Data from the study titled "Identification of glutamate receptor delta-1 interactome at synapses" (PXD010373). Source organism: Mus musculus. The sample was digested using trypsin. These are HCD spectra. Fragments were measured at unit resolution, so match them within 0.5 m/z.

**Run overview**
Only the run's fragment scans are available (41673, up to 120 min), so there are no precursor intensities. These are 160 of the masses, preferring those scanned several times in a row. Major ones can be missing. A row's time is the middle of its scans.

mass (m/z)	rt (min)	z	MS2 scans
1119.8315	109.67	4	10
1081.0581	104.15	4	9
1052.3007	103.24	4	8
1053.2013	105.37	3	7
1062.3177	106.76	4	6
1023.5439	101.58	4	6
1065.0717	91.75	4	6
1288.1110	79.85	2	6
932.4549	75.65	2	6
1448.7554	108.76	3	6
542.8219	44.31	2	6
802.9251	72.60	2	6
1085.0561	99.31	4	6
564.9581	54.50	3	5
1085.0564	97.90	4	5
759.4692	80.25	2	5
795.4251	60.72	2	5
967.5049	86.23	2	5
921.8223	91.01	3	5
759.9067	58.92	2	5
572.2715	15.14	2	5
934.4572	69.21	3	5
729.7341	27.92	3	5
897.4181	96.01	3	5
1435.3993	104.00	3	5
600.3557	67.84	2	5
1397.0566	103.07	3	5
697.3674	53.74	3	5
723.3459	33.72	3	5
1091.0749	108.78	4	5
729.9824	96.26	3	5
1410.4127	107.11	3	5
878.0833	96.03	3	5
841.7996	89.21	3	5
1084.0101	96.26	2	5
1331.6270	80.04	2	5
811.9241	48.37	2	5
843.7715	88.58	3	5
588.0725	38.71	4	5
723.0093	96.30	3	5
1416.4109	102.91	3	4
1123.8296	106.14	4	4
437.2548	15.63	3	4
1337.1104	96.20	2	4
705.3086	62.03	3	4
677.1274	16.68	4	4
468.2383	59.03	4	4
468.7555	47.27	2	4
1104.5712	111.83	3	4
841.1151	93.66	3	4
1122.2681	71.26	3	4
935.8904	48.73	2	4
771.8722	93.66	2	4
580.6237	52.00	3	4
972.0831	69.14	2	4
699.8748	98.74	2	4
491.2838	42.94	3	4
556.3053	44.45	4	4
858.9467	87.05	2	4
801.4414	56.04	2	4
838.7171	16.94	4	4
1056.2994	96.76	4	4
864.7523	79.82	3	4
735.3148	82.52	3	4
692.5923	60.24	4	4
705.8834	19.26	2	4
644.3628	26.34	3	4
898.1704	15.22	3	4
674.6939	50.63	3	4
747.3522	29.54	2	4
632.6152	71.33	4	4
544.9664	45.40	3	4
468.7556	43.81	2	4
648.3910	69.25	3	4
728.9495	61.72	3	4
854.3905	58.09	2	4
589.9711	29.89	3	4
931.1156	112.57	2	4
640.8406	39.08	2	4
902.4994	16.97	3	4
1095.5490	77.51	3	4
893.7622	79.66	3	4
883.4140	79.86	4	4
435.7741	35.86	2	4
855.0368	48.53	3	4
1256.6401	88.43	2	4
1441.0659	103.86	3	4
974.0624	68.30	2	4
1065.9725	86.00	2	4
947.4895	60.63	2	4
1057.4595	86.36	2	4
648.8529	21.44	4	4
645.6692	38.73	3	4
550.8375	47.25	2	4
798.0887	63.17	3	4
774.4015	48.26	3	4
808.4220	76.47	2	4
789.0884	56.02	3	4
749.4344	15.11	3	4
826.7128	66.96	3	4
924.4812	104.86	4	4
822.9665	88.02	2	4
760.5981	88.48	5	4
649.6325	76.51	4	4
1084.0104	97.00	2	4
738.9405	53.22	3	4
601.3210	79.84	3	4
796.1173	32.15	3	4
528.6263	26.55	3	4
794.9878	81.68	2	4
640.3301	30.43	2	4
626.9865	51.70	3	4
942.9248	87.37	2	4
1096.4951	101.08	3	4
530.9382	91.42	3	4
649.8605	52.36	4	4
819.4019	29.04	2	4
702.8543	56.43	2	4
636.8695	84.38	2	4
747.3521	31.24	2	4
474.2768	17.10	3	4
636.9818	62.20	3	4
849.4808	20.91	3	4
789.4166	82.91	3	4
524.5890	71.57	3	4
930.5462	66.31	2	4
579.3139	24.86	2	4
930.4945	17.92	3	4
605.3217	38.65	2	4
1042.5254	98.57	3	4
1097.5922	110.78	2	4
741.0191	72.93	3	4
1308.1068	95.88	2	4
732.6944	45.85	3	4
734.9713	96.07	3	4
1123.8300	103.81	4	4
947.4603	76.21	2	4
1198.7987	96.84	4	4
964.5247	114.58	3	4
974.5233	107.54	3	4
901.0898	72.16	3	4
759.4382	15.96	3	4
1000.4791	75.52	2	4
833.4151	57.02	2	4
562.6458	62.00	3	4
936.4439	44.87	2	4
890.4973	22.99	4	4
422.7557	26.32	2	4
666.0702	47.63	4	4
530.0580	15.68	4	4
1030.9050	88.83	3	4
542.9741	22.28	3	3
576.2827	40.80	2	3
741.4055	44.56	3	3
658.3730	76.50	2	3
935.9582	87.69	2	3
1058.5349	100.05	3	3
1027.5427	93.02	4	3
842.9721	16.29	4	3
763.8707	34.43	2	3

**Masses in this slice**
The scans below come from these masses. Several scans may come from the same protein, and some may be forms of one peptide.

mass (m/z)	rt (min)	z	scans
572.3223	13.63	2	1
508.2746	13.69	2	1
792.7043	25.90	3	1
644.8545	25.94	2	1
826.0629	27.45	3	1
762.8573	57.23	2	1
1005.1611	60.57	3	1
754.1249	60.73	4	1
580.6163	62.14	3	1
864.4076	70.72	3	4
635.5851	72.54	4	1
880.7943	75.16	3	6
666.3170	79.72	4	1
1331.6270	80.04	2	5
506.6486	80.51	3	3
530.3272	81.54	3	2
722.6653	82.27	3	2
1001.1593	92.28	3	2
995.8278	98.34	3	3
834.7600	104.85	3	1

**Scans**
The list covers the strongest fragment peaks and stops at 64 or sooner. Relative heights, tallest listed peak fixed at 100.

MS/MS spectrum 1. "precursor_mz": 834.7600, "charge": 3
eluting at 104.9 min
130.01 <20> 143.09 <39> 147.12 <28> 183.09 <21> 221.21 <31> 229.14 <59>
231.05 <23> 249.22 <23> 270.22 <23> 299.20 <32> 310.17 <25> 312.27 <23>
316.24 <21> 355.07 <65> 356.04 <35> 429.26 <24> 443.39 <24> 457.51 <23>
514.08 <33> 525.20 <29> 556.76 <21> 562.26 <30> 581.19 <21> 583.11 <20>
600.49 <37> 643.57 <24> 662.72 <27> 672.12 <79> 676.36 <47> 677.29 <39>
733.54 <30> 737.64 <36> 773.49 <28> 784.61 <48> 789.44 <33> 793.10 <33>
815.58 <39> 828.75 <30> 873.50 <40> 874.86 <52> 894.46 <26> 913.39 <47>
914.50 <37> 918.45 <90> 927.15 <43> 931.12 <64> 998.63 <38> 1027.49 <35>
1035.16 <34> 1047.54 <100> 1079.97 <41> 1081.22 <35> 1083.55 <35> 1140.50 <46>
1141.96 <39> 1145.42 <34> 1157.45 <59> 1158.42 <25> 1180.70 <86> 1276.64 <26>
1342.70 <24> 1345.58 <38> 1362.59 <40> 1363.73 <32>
Interpretation: AASDANLDRLLSDLEELNSSIQK, 99%
Fragment matches: 1047.54 = y9; 918.45 = y8; 1180.70 = y21²⁺; 672.12 = b13²⁺; 676.36 = y6; 1140.50 = b11; 1079.97 = y19²⁺; 1362.59 = y12; 143.09 = b2; 1027.49 = b10; 789.44 = y7; 793.10 = b15²⁺; 1363.73 = y12+i; 562.26 = y5; 828.75 = precursor-H2O³⁺; 147.12 = y1; 1342.70 = b13; 130.01 = y1-NH3

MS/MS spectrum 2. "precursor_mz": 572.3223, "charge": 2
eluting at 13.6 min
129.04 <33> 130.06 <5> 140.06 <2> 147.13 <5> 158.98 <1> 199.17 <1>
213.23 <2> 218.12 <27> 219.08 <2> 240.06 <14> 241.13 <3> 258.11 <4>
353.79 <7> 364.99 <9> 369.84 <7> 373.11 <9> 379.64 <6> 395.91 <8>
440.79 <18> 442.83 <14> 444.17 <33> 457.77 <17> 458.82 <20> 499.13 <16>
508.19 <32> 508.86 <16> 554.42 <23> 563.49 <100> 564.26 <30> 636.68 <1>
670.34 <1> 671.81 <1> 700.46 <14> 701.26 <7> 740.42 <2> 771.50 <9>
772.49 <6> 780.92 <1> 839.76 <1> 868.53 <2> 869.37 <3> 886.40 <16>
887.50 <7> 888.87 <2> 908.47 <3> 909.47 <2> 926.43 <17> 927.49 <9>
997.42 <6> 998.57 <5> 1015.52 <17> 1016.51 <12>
Interpretation: KEDAKKPEAK, 99%
Fragment matches: 563.49 = precursor-H2O²⁺; 129.04 = y1-H2O; 444.17 = y4 or b4; 508.19 = y9²⁺; 218.12 = y2; 926.43 = b8; 1015.52 = y9; 886.40 = y8; 700.46 = y6 or b6; 240.06 = b2-H2O; 1016.51 = y9+i; 373.11 = b3; 771.50 = y7; 927.49 = b8+i; 887.50 = y8+i; 147.13 = y1; 258.11 = b2; 869.37 = y8-NH3; 908.47 = b8-H2O; 868.53 = y8-H2O

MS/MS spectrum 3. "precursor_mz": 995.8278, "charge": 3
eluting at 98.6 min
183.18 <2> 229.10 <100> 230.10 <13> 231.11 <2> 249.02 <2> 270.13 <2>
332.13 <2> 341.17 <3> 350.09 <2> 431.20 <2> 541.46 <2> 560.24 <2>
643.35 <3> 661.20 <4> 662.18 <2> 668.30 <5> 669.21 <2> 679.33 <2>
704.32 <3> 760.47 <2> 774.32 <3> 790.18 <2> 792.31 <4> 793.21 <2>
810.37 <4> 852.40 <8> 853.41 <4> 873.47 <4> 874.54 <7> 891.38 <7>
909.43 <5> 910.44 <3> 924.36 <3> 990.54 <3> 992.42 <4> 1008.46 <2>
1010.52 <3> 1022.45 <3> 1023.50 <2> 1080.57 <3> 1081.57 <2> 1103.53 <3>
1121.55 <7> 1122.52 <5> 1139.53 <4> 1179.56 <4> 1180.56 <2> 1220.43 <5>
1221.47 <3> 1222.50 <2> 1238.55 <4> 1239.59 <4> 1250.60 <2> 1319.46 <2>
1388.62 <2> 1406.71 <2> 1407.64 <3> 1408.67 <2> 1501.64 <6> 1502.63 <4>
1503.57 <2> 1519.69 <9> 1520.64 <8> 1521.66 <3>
Interpretation: TFTVTEMVTEVPGDAPTEPEKPEASIPL, 90%
Fragment matches: 229.10 = y2; 874.54 = y17²⁺; 891.38 = b8-H2O; 909.43 = b8; 810.37 = b7; 1139.53 = b10; 792.31 = b7-H2O; 992.42 = b9-H2O; 1238.55 = b11; 1407.64 = y13; 1080.57 = y10; 1010.52 = b9; 910.44 = b8+i; 704.32 = y13²⁺; 431.20 = b4-H2O; 1081.57 = y10+i; 1408.67 = y13+i; 679.33 = b6; 249.02 = b2; 793.21 = b7-H2O+i; 350.09 = b3

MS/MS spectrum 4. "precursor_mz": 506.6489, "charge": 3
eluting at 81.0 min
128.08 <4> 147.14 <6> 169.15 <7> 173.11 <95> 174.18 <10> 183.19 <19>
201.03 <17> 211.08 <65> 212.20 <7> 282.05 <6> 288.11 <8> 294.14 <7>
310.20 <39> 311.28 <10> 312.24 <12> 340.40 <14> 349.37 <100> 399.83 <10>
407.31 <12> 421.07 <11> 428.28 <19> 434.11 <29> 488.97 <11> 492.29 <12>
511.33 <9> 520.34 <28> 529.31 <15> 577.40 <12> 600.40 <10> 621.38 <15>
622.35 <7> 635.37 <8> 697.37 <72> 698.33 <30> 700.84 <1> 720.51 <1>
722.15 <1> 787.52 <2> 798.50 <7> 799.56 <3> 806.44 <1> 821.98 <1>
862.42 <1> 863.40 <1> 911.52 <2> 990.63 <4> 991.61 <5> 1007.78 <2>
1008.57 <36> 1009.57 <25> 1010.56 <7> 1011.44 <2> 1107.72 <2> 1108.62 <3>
Interpretation: SIPLVPLTPATPIAK, 99%
Fragment matches: 349.37 = y7²⁺; 173.11 = a2; 697.37 = y7; 1008.57 = y10; 698.33 = y7+i; 1009.57 = y10+i; 428.28 = y4; 201.03 = b2; 529.31 = y5; 340.40 = y7-H2O²⁺; 492.29 = b5-H2O; 600.40 = y6; 399.83 = y8²⁺; 511.33 = y5-H2O; 798.50 = y8; 147.14 = y1; 991.61 = y10-NH3; 990.63 = y10-H2O; 799.56 = y8+i; 911.52 = y9; 1107.72 = y11; 720.51 = b7

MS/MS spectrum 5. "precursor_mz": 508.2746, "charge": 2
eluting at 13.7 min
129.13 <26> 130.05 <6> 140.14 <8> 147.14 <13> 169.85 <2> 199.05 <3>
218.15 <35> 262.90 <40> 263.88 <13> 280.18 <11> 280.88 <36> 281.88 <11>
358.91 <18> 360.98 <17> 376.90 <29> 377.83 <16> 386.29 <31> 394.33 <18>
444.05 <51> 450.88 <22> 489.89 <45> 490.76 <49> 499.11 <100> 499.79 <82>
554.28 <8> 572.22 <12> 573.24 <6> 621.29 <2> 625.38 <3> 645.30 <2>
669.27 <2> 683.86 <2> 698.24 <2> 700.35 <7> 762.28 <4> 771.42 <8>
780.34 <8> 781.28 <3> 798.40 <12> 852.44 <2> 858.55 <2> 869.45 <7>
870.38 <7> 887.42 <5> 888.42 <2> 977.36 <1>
Against scan 2, the neutral mass is about 128.10 Da lighter. Shared peaks include scan 2's y1, y2 and y7. Moved by the same mass: that scan's b8 to 798.40 (b7 here).
Interpretation: EDAKKPEAK, 98%
Fragment matches: 499.11 = precursor-H2O²⁺; 444.05 = y4 or b4; 218.15 = y2; 386.29 = y7²⁺; 129.13 = y1-H2O; 147.14 = y1; 798.40 = b7; 572.22 = y5 or b5; 554.28 = b5-H2O or y5-H2O; 771.42 = y7; 780.34 = b7-H2O; 700.35 = y6; 852.44 = b8-NH3; 669.27 = b6

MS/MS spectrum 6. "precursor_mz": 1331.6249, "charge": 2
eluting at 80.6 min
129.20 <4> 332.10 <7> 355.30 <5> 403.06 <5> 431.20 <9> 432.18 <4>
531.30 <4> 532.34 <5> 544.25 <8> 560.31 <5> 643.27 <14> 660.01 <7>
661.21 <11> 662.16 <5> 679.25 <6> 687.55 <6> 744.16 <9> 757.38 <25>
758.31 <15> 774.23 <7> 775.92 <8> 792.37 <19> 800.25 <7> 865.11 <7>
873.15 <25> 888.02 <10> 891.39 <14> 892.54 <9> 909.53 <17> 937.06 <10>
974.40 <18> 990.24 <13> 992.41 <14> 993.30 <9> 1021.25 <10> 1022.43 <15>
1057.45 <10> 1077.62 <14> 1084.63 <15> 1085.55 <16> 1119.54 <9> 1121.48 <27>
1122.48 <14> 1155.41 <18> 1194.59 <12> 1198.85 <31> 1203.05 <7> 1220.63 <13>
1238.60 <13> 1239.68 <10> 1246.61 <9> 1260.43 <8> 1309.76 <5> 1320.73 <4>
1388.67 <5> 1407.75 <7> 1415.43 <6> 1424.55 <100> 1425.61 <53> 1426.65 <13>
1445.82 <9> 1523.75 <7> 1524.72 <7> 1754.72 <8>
Relative to scan 3, the neutral mass is about 323.23 Da lighter. The peaks in common include scan 3's b6, b8 and b11. Moved by the same mass: scan 3's y10 to 757.38 (y7 here), y13 to 1084.63 (y10 here).
Interpretation: TFTVTEMVTEVPGDAPTEPEKPEAS, 90%
Fragment matches: 1424.55 = y14; 1425.61 = y14+i; 1198.85 = y23-H2O²⁺; 1121.48 = b10-H2O; 757.38 = y7; 792.37 = b7-H2O; 1155.41 = y11; 909.53 = b8; 1084.63 = y10; 758.31 = y7+i; 891.39 = b8-H2O; 643.27 = y6-NH3; 992.41 = b9-H2O or y19²⁺; 1122.48 = b10-H2O+i; 1238.60 = b11; 1220.63 = b11-H2O; 661.21 = b6-H2O; 1057.45 = y20²⁺; 1239.68 = b11+i; 431.20 = b4-H2O; 892.54 = b8-H2O+i; 1523.75 = y15; 332.10 = b3-H2O; 1524.72 = y15+i; 1407.75 = y14-NH3; 679.25 = b6; 662.16 = b6-H2O+i; 1309.76 = y13-H2O; 532.34 = b5-H2O; 403.06 = y4; 531.30 = y5

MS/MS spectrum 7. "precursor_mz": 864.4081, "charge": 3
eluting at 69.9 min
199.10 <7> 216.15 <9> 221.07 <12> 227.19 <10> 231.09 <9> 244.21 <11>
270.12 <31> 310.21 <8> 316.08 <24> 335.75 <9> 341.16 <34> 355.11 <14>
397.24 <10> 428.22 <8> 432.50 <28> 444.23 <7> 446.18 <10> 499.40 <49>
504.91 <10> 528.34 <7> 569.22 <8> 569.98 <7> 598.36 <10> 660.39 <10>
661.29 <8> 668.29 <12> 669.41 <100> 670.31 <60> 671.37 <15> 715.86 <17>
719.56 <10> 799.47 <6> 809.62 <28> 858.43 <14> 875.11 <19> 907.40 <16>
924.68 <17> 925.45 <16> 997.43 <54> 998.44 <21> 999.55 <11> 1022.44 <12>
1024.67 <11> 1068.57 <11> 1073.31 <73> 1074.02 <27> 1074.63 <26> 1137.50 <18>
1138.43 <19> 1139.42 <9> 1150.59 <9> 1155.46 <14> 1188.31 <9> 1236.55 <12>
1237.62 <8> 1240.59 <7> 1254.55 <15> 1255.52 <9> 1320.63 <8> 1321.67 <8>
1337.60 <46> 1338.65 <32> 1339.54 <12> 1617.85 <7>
Interpretation: TFTVTEM[Oxidation]VTEVPGDAPTEPEKPEA, 90%
Fragment matches: 669.41 = y13²⁺; 670.31 = y6; 997.43 = y9; 499.40 = y9²⁺; 1337.60 = y13; 1338.65 = y13+i; 1074.63 = b20²⁺; 316.08 = y3; 998.44 = y9+i; 1138.43 = b21²⁺ or b10-NH3; 1137.50 = b10-H2O; 907.40 = b8-H2O; 1254.55 = b11; 671.37 = y6+i; 858.43 = precursor-H2O³⁺; 1155.46 = b10; 221.07 = a2; 1236.55 = b11-H2O or y23-H2O²⁺; 1068.57 = y10; 660.39 = y13-H2O²⁺; 231.09 = b2-H2O; 335.75 = y6²⁺; 1255.52 = b11+i; 1320.63 = y13-NH3; 1240.59 = y12; 444.23 = y4; 799.47 = y7

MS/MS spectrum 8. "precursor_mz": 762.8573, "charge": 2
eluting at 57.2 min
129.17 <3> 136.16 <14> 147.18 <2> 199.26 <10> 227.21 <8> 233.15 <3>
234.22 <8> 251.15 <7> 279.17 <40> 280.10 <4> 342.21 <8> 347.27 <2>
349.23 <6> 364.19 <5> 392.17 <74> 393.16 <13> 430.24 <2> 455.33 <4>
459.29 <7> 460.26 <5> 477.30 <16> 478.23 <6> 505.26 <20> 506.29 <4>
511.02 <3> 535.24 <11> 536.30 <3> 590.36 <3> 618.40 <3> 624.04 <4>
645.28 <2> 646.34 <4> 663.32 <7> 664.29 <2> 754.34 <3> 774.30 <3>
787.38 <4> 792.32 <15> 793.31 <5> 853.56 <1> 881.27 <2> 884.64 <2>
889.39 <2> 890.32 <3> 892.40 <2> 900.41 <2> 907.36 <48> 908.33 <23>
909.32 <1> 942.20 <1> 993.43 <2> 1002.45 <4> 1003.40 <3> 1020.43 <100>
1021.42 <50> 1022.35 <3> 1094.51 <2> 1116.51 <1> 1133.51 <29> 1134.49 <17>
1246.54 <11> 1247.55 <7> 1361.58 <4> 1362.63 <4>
Interpretation: YDLILDEQGEDSK, 99%
Fragment matches: 1020.43 = y9; 392.17 = b3; 1021.42 = y9+i; 907.36 = y8; 279.17 = b2; 1133.51 = y10; 908.33 = y8+i; 505.26 = b4; 1134.49 = y10+i; 477.30 = a4; 792.32 = y7; 393.16 = b3+i; 535.24 = y5; 1246.54 = y11; 234.22 = y2; 251.15 = a2; 663.32 = y6; 1247.55 = y11+i; 349.23 = y3; 478.23 = y4; 364.19 = a3; 793.31 = y7+i; 624.04 = y11²⁺; 1002.45 = y9-H2O; 646.34 = y6-NH3; 506.29 = b4+i; 618.40 = b5; 774.30 = y7-H2O; 890.32 = y8-NH3; 129.17 = y1-H2O; 536.30 = y5+i; 590.36 = a5; 664.29 = y6+i; 645.28 = y6-H2O; 147.18 = y1; 889.39 = y8-H2O; 1116.51 = y10-NH3

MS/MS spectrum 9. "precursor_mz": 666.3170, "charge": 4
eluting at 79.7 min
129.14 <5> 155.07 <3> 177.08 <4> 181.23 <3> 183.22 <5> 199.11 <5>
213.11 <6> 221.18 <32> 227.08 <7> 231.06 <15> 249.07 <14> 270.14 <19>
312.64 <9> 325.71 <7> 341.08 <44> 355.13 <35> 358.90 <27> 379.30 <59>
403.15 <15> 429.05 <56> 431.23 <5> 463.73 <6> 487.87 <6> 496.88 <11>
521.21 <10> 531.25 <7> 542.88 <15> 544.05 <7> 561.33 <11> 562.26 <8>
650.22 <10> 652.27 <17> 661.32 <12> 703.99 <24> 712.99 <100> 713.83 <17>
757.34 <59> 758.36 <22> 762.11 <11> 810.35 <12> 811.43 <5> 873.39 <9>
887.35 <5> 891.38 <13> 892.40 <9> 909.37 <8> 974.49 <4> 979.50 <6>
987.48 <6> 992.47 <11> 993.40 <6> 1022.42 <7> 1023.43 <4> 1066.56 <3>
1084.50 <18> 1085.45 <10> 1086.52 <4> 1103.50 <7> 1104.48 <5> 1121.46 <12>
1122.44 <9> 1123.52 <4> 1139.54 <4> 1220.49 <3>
Same neutral mass as scan 6, in a different charge state. Recurring here: scan 6's b8, y4, y5, y7 and y10.
Interpretation: TFTVTEMVTEVPGDAPTEPEKPEAS, 99%
Fragment matches: 712.99 = y14²⁺; 379.30 = y7²⁺; 757.34 = y7; 221.18 = a2; 703.99 = y14-H2O²⁺; 758.36 = y7+i; 1084.50 = y10; 403.15 = y4; 542.88 = y10²⁺; 231.06 = b2-H2O; 249.07 = b2; 891.38 = b8-H2O; 1121.46 = b10-H2O or b21-H2O²⁺; 810.35 = b7; 661.32 = b6-H2O; 992.47 = y19²⁺ or b9-H2O; 1085.45 = y10+i; 892.40 = b8-H2O+i; 909.37 = b8; 531.25 = y5; 987.48 = y9; 431.23 = b4-H2O; 811.43 = b7+i; 1139.54 = b10; 177.08 = y2; 1220.49 = b11-H2O

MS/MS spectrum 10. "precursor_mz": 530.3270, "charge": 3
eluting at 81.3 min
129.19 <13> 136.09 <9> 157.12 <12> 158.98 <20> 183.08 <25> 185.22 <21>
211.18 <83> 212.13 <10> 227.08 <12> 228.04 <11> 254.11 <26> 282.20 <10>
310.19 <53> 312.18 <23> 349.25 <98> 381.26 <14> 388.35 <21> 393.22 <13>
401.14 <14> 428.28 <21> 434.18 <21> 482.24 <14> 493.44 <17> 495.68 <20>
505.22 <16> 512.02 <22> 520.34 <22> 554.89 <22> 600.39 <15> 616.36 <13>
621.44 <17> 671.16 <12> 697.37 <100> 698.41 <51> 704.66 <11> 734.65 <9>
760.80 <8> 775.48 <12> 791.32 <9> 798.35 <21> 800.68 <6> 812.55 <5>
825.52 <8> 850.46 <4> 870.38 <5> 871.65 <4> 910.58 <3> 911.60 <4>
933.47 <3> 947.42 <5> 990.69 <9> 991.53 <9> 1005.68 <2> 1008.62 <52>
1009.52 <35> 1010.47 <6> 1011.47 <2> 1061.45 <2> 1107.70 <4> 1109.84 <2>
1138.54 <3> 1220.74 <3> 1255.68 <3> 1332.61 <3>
Relative to scan 4, the neutral mass is about 71.03 Da heavier. The peaks in common include scan 4's y4, y6, y7, y7²⁺, y8, y9, y10 and y11.
Interpretation: ASIPLVPLTPATPIAK, 99%
Fragment matches: 697.37 = y7; 349.25 = y7²⁺; 1008.62 = y10; 698.41 = y7+i; 1009.52 = y10+i; 254.11 = b3-H2O; 428.28 = y4; 798.35 = y8; 185.22 = b4²⁺; 158.98 = b2; 495.68 = b10²⁺ or y10-H2O²⁺; 505.22 = y10²⁺; 600.39 = y6; 482.24 = b5; 1107.70 = y11; 911.60 = y9; 1220.74 = y12

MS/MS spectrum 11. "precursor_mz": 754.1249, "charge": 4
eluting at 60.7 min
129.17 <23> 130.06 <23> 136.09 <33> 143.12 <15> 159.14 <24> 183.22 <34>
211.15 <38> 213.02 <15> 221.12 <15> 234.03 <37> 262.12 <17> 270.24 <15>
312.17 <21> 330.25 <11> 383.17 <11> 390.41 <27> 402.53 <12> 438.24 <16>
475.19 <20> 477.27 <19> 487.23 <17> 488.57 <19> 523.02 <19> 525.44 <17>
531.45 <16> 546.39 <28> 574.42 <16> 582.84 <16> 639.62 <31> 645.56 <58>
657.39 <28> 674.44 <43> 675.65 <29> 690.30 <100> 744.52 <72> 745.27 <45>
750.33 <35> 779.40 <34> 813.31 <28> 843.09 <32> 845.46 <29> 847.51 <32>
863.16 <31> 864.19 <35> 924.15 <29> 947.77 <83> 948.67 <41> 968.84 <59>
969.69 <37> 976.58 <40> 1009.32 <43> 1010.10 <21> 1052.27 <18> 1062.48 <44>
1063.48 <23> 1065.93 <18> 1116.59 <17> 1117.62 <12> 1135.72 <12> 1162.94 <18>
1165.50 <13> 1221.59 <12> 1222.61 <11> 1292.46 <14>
Interpretation: NFSVGRQTTAPATMSTAASGTTMGLVEQAK, 90%
Fragment matches: 744.52 = y7; 968.84 = b20²⁺; 1062.48 = b10 or y22²⁺; 976.58 = y9; 234.03 = a2; 129.17 = y1-H2O; 475.19 = y4; 477.27 = a5; 1116.59 = y11-H2O; 262.12 = b2; 574.42 = y5; 438.24 = y8²⁺; 1292.46 = y13; 1221.59 = y12; 1135.72 = b23²⁺; 1117.62 = y11-H2O+i; 1222.61 = y12+i

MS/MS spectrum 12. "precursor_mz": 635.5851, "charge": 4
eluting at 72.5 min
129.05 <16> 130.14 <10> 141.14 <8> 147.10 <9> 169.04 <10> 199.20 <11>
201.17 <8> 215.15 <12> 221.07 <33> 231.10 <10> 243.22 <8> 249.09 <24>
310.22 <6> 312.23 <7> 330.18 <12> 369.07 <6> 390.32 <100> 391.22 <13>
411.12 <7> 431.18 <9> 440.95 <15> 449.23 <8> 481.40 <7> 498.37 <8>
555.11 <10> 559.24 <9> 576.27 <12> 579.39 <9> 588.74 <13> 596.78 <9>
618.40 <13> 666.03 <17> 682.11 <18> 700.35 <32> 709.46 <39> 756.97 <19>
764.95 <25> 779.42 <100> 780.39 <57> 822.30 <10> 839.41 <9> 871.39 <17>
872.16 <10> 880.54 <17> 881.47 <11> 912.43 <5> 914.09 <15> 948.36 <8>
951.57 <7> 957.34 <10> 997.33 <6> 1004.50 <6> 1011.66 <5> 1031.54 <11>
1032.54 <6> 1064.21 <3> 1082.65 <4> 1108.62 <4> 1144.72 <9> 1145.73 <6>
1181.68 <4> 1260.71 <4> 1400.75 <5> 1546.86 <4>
Interpretation: FTVTEKPEVIDASELTPAVTTYK, 99%
Fragment matches: 779.42 = y7; 390.32 = y7²⁺; 780.39 = y7+i; 709.46 = b13²⁺; 221.07 = a2; 700.35 = b13-H2O²⁺; 764.95 = b14-H2O²⁺; 249.09 = b2; 880.54 = y8; 666.03 = b12²⁺; 129.05 = y1-H2O; 440.95 = y8²⁺; 330.18 = b3-H2O; 1031.54 = b9; 881.47 = y8+i; 231.10 = b2-H2O; 1144.72 = b10; 596.78 = y11-NH3²⁺ or y11-H2O²⁺; 147.10 = y1; 431.18 = b4-H2O; 449.23 = b4; 411.12 = y3; 310.22 = y2; 1145.73 = b10+i; 1032.54 = b9+i; 1400.75 = b13-NH3; 1546.86 = b14

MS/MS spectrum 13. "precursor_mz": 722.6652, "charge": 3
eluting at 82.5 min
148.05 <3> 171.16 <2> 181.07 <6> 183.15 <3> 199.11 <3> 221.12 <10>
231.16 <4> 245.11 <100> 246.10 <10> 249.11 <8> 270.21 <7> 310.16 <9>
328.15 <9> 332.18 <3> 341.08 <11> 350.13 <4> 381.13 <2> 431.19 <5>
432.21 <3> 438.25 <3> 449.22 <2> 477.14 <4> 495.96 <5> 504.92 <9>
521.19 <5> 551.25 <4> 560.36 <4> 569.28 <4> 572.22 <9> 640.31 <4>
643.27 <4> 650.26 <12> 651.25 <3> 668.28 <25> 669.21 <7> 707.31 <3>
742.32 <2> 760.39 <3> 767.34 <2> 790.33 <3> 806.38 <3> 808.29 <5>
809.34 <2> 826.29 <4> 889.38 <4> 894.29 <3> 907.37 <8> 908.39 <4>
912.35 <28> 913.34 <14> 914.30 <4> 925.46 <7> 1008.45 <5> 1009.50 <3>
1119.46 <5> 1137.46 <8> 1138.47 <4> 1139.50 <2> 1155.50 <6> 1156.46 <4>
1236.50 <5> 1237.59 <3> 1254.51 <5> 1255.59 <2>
Compared with scan 7, the neutral mass is about 425.23 Da lighter. Shared peaks include scan 7's b10 and b11. Shifted by that mass: that scan's y6 to 245.11 (y2 here), y9 to 572.22 (y5 here), y10 to 643.27 (y6 here), y13 to 912.35 (y9 here).
Interpretation: TFTVTEM[Oxidation]VTEVPGDAPTEPE, 99%
Fragment matches: 245.11 = y2; 912.35 = y9; 913.34 = y9+i; 221.12 = a2; 572.22 = y5; 249.11 = b2; 907.37 = b8-H2O; 1137.46 = b10-H2O; 925.46 = b8; 1155.50 = b10; 1008.45 = b9-H2O; 431.19 = b4-H2O; 1254.51 = b11; 808.29 = b7-H2O; 643.27 = y6; 231.16 = b2-H2O; 826.29 = b7; 1138.47 = b10-H2O+i; 350.13 = b3; 569.28 = b10-H2O²⁺; 908.39 = b8-H2O+i; 1156.46 = b10+i; 1009.50 = b9-H2O+i; 148.05 = y1; 332.18 = b3-H2O; 809.34 = b7-H2O+i; 449.22 = b4; 1255.59 = b11+i

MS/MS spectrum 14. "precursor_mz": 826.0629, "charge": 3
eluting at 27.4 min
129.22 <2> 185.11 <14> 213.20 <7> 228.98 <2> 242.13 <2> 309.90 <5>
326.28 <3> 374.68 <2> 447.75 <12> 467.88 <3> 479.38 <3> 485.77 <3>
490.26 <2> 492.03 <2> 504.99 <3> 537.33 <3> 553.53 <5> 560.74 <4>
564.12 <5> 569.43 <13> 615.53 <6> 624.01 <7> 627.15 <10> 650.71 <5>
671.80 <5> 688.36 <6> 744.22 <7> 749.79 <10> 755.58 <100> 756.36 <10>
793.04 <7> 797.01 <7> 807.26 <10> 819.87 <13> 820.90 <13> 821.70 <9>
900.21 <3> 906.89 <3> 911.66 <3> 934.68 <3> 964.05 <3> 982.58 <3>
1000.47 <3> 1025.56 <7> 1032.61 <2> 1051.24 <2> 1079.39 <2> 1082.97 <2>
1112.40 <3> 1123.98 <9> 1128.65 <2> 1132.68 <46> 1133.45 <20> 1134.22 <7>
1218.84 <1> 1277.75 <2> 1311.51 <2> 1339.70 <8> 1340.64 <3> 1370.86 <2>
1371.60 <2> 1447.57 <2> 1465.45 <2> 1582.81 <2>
Interpretation: LVPVERNSEAEDQDFEKNNSR, 99%
Fragment matches: 755.58 = y19³⁺; 1132.68 = y19²⁺; 185.11 = a2; 569.43 = y9²⁺; 447.75 = y7²⁺; 627.15 = y10²⁺; 749.79 = y19-NH3³⁺ or y19-H2O³⁺; 1123.98 = y19-NH3²⁺ or y19-H2O²⁺; 1339.70 = b12; 213.20 = b2; 1025.56 = y17-H2O²⁺; 309.90 = y5²⁺; 1340.64 = b12+i; 490.26 = y4; 1582.81 = b14

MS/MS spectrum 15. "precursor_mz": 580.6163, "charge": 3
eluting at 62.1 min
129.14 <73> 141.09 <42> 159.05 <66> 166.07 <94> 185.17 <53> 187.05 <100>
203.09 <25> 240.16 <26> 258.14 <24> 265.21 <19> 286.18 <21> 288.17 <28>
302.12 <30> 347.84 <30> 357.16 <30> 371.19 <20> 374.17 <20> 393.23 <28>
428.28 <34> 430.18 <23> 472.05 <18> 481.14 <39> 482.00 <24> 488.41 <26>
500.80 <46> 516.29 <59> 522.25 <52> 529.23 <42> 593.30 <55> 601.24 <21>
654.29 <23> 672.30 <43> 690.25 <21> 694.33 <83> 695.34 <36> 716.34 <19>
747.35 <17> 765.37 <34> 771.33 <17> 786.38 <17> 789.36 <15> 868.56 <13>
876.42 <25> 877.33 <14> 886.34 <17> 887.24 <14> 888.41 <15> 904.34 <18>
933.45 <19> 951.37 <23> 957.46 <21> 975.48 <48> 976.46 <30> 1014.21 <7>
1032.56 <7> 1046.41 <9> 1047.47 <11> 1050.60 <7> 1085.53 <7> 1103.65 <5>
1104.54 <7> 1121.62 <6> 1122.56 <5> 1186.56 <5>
Interpretation: GETTTEAVDAATAEKVF, 99%
Fragment matches: 187.05 = b2; 166.07 = y1; 694.33 = y6; 159.05 = a2; 593.30 = y5; 522.25 = y4; 975.48 = b10; 672.30 = b7-H2O; 695.34 = y6+i; 765.37 = y7; 976.46 = b10+i; 347.84 = y6²⁺; 393.23 = y3; 288.17 = b3; 488.41 = b10²⁺; 951.37 = y9; 690.25 = b7; 371.19 = b4-H2O; 933.45 = y9-H2O; 265.21 = y2; 904.34 = b9; 886.34 = b9-H2O; 747.35 = y7-H2O; 771.33 = b8-H2O; 789.36 = b8; 1046.41 = b11; 1104.54 = y11-NH3; 1032.56 = y10-H2O; 1050.60 = y10; 1121.62 = y11; 1122.56 = y11+i; 1103.65 = y11-H2O

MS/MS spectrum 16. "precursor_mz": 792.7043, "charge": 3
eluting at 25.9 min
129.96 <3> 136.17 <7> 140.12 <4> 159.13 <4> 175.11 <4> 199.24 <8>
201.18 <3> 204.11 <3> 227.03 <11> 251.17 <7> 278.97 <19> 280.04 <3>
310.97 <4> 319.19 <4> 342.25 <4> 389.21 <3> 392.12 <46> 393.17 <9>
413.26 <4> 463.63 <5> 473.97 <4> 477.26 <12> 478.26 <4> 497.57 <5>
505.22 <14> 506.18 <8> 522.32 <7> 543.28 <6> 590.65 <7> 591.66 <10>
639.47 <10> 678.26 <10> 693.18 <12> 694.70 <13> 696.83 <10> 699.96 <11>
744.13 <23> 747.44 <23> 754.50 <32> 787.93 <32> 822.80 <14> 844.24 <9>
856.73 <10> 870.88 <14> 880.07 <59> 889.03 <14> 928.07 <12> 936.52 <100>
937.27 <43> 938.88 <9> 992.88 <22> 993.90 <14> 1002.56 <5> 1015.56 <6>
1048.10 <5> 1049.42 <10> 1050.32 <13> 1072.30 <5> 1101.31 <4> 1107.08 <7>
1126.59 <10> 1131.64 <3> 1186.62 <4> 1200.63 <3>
Against scan 8, the neutral mass is about 851.39 Da heavier. Recurring here: that scan's b2, b3 and b4. Shifted by that mass, divided by the ion's charge: that scan's y3 to 1200.63 (y11 here), y11²⁺ to 1049.42 (y19²⁺ here).
Interpretation: YDLILDEQGEDSKSSHSHTSK, 99%
Fragment matches: 936.52 = y17²⁺; 880.07 = y16²⁺; 392.12 = b3; 744.13 = b20³⁺; 992.88 = y18²⁺; 278.97 = b2; 870.88 = y16-H2O²⁺; 505.22 = b4; 822.80 = y15²⁺; 477.26 = a4; 678.26 = y6-H2O; 1049.42 = y19²⁺; 844.24 = b7-H2O; 393.17 = b3+i; 251.17 = a2; 543.28 = y10²⁺; 129.96 = y1-NH3; 1200.63 = y11

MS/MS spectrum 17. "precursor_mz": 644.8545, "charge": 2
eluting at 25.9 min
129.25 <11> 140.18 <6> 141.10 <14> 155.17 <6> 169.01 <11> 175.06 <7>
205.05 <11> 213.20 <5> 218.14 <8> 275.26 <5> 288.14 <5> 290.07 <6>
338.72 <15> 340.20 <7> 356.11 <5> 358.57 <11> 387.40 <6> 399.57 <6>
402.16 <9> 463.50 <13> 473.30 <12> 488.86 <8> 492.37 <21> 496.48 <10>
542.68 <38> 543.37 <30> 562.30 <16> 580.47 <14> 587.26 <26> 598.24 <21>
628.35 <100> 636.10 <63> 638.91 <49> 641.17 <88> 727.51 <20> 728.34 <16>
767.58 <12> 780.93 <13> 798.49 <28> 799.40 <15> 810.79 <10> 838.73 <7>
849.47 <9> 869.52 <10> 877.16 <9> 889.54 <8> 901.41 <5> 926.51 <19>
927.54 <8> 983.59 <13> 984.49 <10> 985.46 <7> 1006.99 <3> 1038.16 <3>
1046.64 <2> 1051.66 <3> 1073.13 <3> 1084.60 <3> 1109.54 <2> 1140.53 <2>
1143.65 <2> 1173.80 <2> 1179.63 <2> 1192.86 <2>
Interpretation: FGTGGAAVPEKVR, 99%
Fragment matches: 628.35 = y5; 636.10 = precursor-H2O²⁺; 542.68 = y11²⁺; 798.49 = y7; 492.37 = y10²⁺; 727.51 = y6; 926.51 = y9; 562.30 = b7; 799.40 = y7+i; 983.59 = y10; 473.30 = b6-H2O; 205.05 = b2; 984.49 = y10+i; 869.52 = y8; 402.16 = b5-H2O; 927.54 = y9+i; 175.06 = y1; 288.14 = b3-H2O; 1084.60 = y11

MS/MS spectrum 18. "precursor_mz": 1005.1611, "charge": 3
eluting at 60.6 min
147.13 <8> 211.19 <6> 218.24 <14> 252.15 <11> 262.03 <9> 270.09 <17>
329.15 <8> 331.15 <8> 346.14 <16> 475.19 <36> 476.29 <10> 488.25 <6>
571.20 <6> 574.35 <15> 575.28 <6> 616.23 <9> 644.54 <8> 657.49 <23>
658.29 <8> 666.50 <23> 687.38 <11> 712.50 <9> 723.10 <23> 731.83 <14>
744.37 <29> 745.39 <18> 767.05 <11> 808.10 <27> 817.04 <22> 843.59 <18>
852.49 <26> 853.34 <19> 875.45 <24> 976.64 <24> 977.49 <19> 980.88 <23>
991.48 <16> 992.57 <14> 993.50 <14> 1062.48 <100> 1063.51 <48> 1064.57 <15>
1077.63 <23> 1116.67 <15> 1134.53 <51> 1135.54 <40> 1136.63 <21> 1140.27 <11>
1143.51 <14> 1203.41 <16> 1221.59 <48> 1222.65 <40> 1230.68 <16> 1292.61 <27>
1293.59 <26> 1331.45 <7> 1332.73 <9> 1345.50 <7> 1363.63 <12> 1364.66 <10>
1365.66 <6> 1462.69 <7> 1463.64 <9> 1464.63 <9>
Same neutral mass as scan 11, in a different charge state and at about the same time. Recurring here: scan 11's b2, y4, y5, y7, y12 and y13.
Interpretation: NFSVGRQTTAPATMSTAASGTTMGLVEQAK, 99%
Fragment matches: 1062.48 = b10 or y22²⁺; 1134.53 = y11; 1221.59 = y12; 1222.65 = y12+i; 475.19 = y4; 744.37 = y7; 1292.61 = y13; 1293.59 = y13+i; 852.49 = b17-H2O²⁺; 875.45 = y8; 976.64 = y20²⁺; 1077.63 = y10; 666.50 = b13²⁺; 817.04 = b16-H2O²⁺; 745.39 = y7+i; 1230.68 = b12; 346.14 = y3; 991.48 = b9; 574.35 = y5; 218.24 = y2; 731.83 = b14²⁺; 1363.63 = y14; 687.38 = y6; 1364.66 = y14+i; 476.29 = y4+i; 262.03 = b2; 616.23 = b12²⁺; 329.15 = y3-NH3; 147.13 = y1; 1345.50 = y14-H2O; 1462.69 = b14; 1331.45 = b13; 571.20 = b11-H2O²⁺; 488.25 = b5-NH3; 575.28 = y5+i

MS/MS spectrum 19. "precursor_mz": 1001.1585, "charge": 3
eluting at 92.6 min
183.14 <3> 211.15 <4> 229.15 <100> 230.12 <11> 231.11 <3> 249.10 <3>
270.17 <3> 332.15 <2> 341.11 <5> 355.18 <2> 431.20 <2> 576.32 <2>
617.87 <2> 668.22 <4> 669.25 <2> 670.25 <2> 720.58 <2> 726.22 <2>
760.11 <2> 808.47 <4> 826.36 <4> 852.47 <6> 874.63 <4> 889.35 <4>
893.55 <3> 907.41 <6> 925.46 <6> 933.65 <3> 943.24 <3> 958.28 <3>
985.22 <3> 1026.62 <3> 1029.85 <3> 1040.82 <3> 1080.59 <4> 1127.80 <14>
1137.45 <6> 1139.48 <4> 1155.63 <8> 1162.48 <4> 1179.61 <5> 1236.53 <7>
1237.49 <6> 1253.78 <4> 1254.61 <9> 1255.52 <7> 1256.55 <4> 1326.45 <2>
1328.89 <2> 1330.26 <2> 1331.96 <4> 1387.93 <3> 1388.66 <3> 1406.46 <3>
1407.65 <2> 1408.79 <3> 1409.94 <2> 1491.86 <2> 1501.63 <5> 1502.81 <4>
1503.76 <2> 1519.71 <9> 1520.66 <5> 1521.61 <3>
Against scan 3, the neutral mass is about 15.99 Da heavier. Shared peaks include scan 3's b2, y2, y10 and y17²⁺. Moved by the same mass: that scan's b7 to 826.36, b8 to 925.46, b9 to 1026.62, b10 to 1155.63, b11 to 1254.61.
Interpretation: TFTVTEM[Oxidation]VTEVPGDAPTEPEKPEASIPL, 99%
Fragment matches: 229.15 = y2; 1254.61 = b11; 1155.63 = b10; 1255.52 = b11+i; 1236.53 = b11-H2O; 925.46 = b8; 1137.45 = b10-H2O; 1237.49 = b11-H2O+i; 907.41 = b8-H2O; 1080.59 = y10; 874.63 = y17²⁺; 826.36 = b7; 211.15 = y2-H2O; 1408.79 = b13; 1026.62 = b9; 249.10 = b2; 332.15 = b3-H2O; 1409.94 = b13+i; 431.20 = b4-H2O

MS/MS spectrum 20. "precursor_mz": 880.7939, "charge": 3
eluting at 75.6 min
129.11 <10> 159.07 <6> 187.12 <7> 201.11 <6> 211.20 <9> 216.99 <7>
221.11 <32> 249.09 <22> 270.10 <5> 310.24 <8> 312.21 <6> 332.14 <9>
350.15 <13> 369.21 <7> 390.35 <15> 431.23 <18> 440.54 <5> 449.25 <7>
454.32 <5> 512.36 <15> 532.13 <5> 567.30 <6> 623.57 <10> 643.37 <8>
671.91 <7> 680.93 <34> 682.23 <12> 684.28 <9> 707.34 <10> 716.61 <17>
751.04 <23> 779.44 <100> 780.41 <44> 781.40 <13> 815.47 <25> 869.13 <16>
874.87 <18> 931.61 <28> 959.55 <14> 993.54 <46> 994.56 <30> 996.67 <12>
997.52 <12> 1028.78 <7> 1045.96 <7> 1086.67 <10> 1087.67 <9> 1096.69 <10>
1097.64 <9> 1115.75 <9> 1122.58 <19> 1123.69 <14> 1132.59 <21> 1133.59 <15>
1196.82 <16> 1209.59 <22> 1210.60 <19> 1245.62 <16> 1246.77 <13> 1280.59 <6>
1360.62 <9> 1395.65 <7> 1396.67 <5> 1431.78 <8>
Compared with scan 12, the neutral mass is about 101.05 Da heavier. Recurring here: that scan's y2, y7 and y7²⁺. Shifted by that mass, divided by the ion's charge: scan 12's b2 to 350.15 (b3 here), b9 to 1132.59 (b10 here), b10 to 1245.62 (b11 here), b12²⁺ to 716.61 (b13²⁺ here), y3 to 512.36 (y4 here).
Interpretation: TFTVTEKPEVIDASELTPAVTTYK, 99%
Fragment matches: 779.44 = y7; 993.54 = y9; 780.41 = y7+i; 680.93 = b12²⁺; 221.11 = a2; 994.56 = y9+i; 931.61 = b17²⁺; 815.47 = b15-H2O²⁺; 751.04 = b14-H2O²⁺; 249.09 = b2; 1209.59 = y11; 1132.59 = b10; 1210.60 = y11+i; 1122.58 = y10; 431.23 = b4-H2O; 874.87 = precursor-H2O³⁺; 716.61 = b13²⁺; 869.13 = y16²⁺; 1196.82 = y22²⁺; 1245.62 = b11; 390.35 = y7²⁺; 1133.59 = b10+i; 512.36 = y4; 1123.69 = y10+i; 1246.77 = b11+i; 350.15 = b3; 682.23 = y6; 623.57 = b11²⁺; 707.34 = b13-H2O²⁺; 129.11 = y1-H2O; 1096.69 = y20²⁺; 1360.62 = b12; 1115.75 = b21²⁺; 332.14 = b3-H2O; 1431.78 = b13; 310.24 = y2; 671.91 = b12-H2O²⁺; 1045.96 = y19²⁺; 1395.65 = y13; 449.25 = b4; 1280.59 = y12; 1396.67 = y13+i

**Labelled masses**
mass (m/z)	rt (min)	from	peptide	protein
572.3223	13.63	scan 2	KEDAKKPEAK	spg of Streptococcus sp., a contaminant
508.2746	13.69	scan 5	EDAKKPEAK	spg of Streptococcus sp., a contaminant
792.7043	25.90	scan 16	YDLILDEQGEDSKSSHSHTSK	Ppil4
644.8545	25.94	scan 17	FGTGGAAVPEKVR	Eloa
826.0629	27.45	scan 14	LVPVERNSEAEDQDFEKNNSR	Eloa
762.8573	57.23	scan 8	YDLILDEQGEDSK	Ppil4
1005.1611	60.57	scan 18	NFSVGRQTTAPATMSTAASGTTMGLVEQAK	Camk2b
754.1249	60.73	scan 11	NFSVGRQTTAPATMSTAASGTTMGLVEQAK	Camk2b
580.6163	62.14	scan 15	GETTTEAVDAATAEKVF	spg of Streptococcus sp., a contaminant
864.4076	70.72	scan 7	TFTVTEM[Oxidation]VTEVPGDAPTEPEKPEA	spg of Streptococcus sp., a contaminant
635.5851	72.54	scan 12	FTVTEKPEVIDASELTPAVTTYK	spg of Streptococcus sp., a contaminant
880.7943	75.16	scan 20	TFTVTEKPEVIDASELTPAVTTYK	spg of Streptococcus sp., a contaminant
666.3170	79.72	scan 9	TFTVTEMVTEVPGDAPTEPEKPEAS	spg of Streptococcus sp., a contaminant
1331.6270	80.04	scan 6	TFTVTEMVTEVPGDAPTEPEKPEAS	spg of Streptococcus sp., a contaminant
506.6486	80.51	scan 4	SIPLVPLTPATPIAK	spg of Streptococcus sp., a contaminant
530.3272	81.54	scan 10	ASIPLVPLTPATPIAK	spg of Streptococcus sp., a contaminant
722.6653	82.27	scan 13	TFTVTEM[Oxidation]VTEVPGDAPTEPE	spg of Streptococcus sp., a contaminant
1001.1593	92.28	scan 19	TFTVTEM[Oxidation]VTEVPGDAPTEPEKPEASIPL	spg of Streptococcus sp., a contaminant
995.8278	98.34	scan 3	TFTVTEMVTEVPGDAPTEPEKPEASIPL	spg of Streptococcus sp., a contaminant
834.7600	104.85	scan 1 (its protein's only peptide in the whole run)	AASDANLDRLLSDLEELNSSIQK	Ccdc28a (rests on one peptide)

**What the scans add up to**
- Scans 2, 3, 4, 5, 6, 7, 9, 10, 12, 13, 15, 19 and 20: 11 peptides of Immunoglobulin G-binding protein G (spg, P06654, Streptococcus sp.), a common contaminant. These scans cover residues 240-256, 277-300, 347-385 and 395-404 of its 448 residues.
- Scans 8 and 16: 2 peptides of Peptidyl-prolyl cis-trans isomerase-like 4 (Ppil4, Q9CXG3). These scans cover residues 363-383 of its 492 residues.
- Scans 14 and 17: 2 peptides of Elongin-A (Eloa, Q8CB77). These scans cover residues 75-95 and 682-694 of its 773 residues.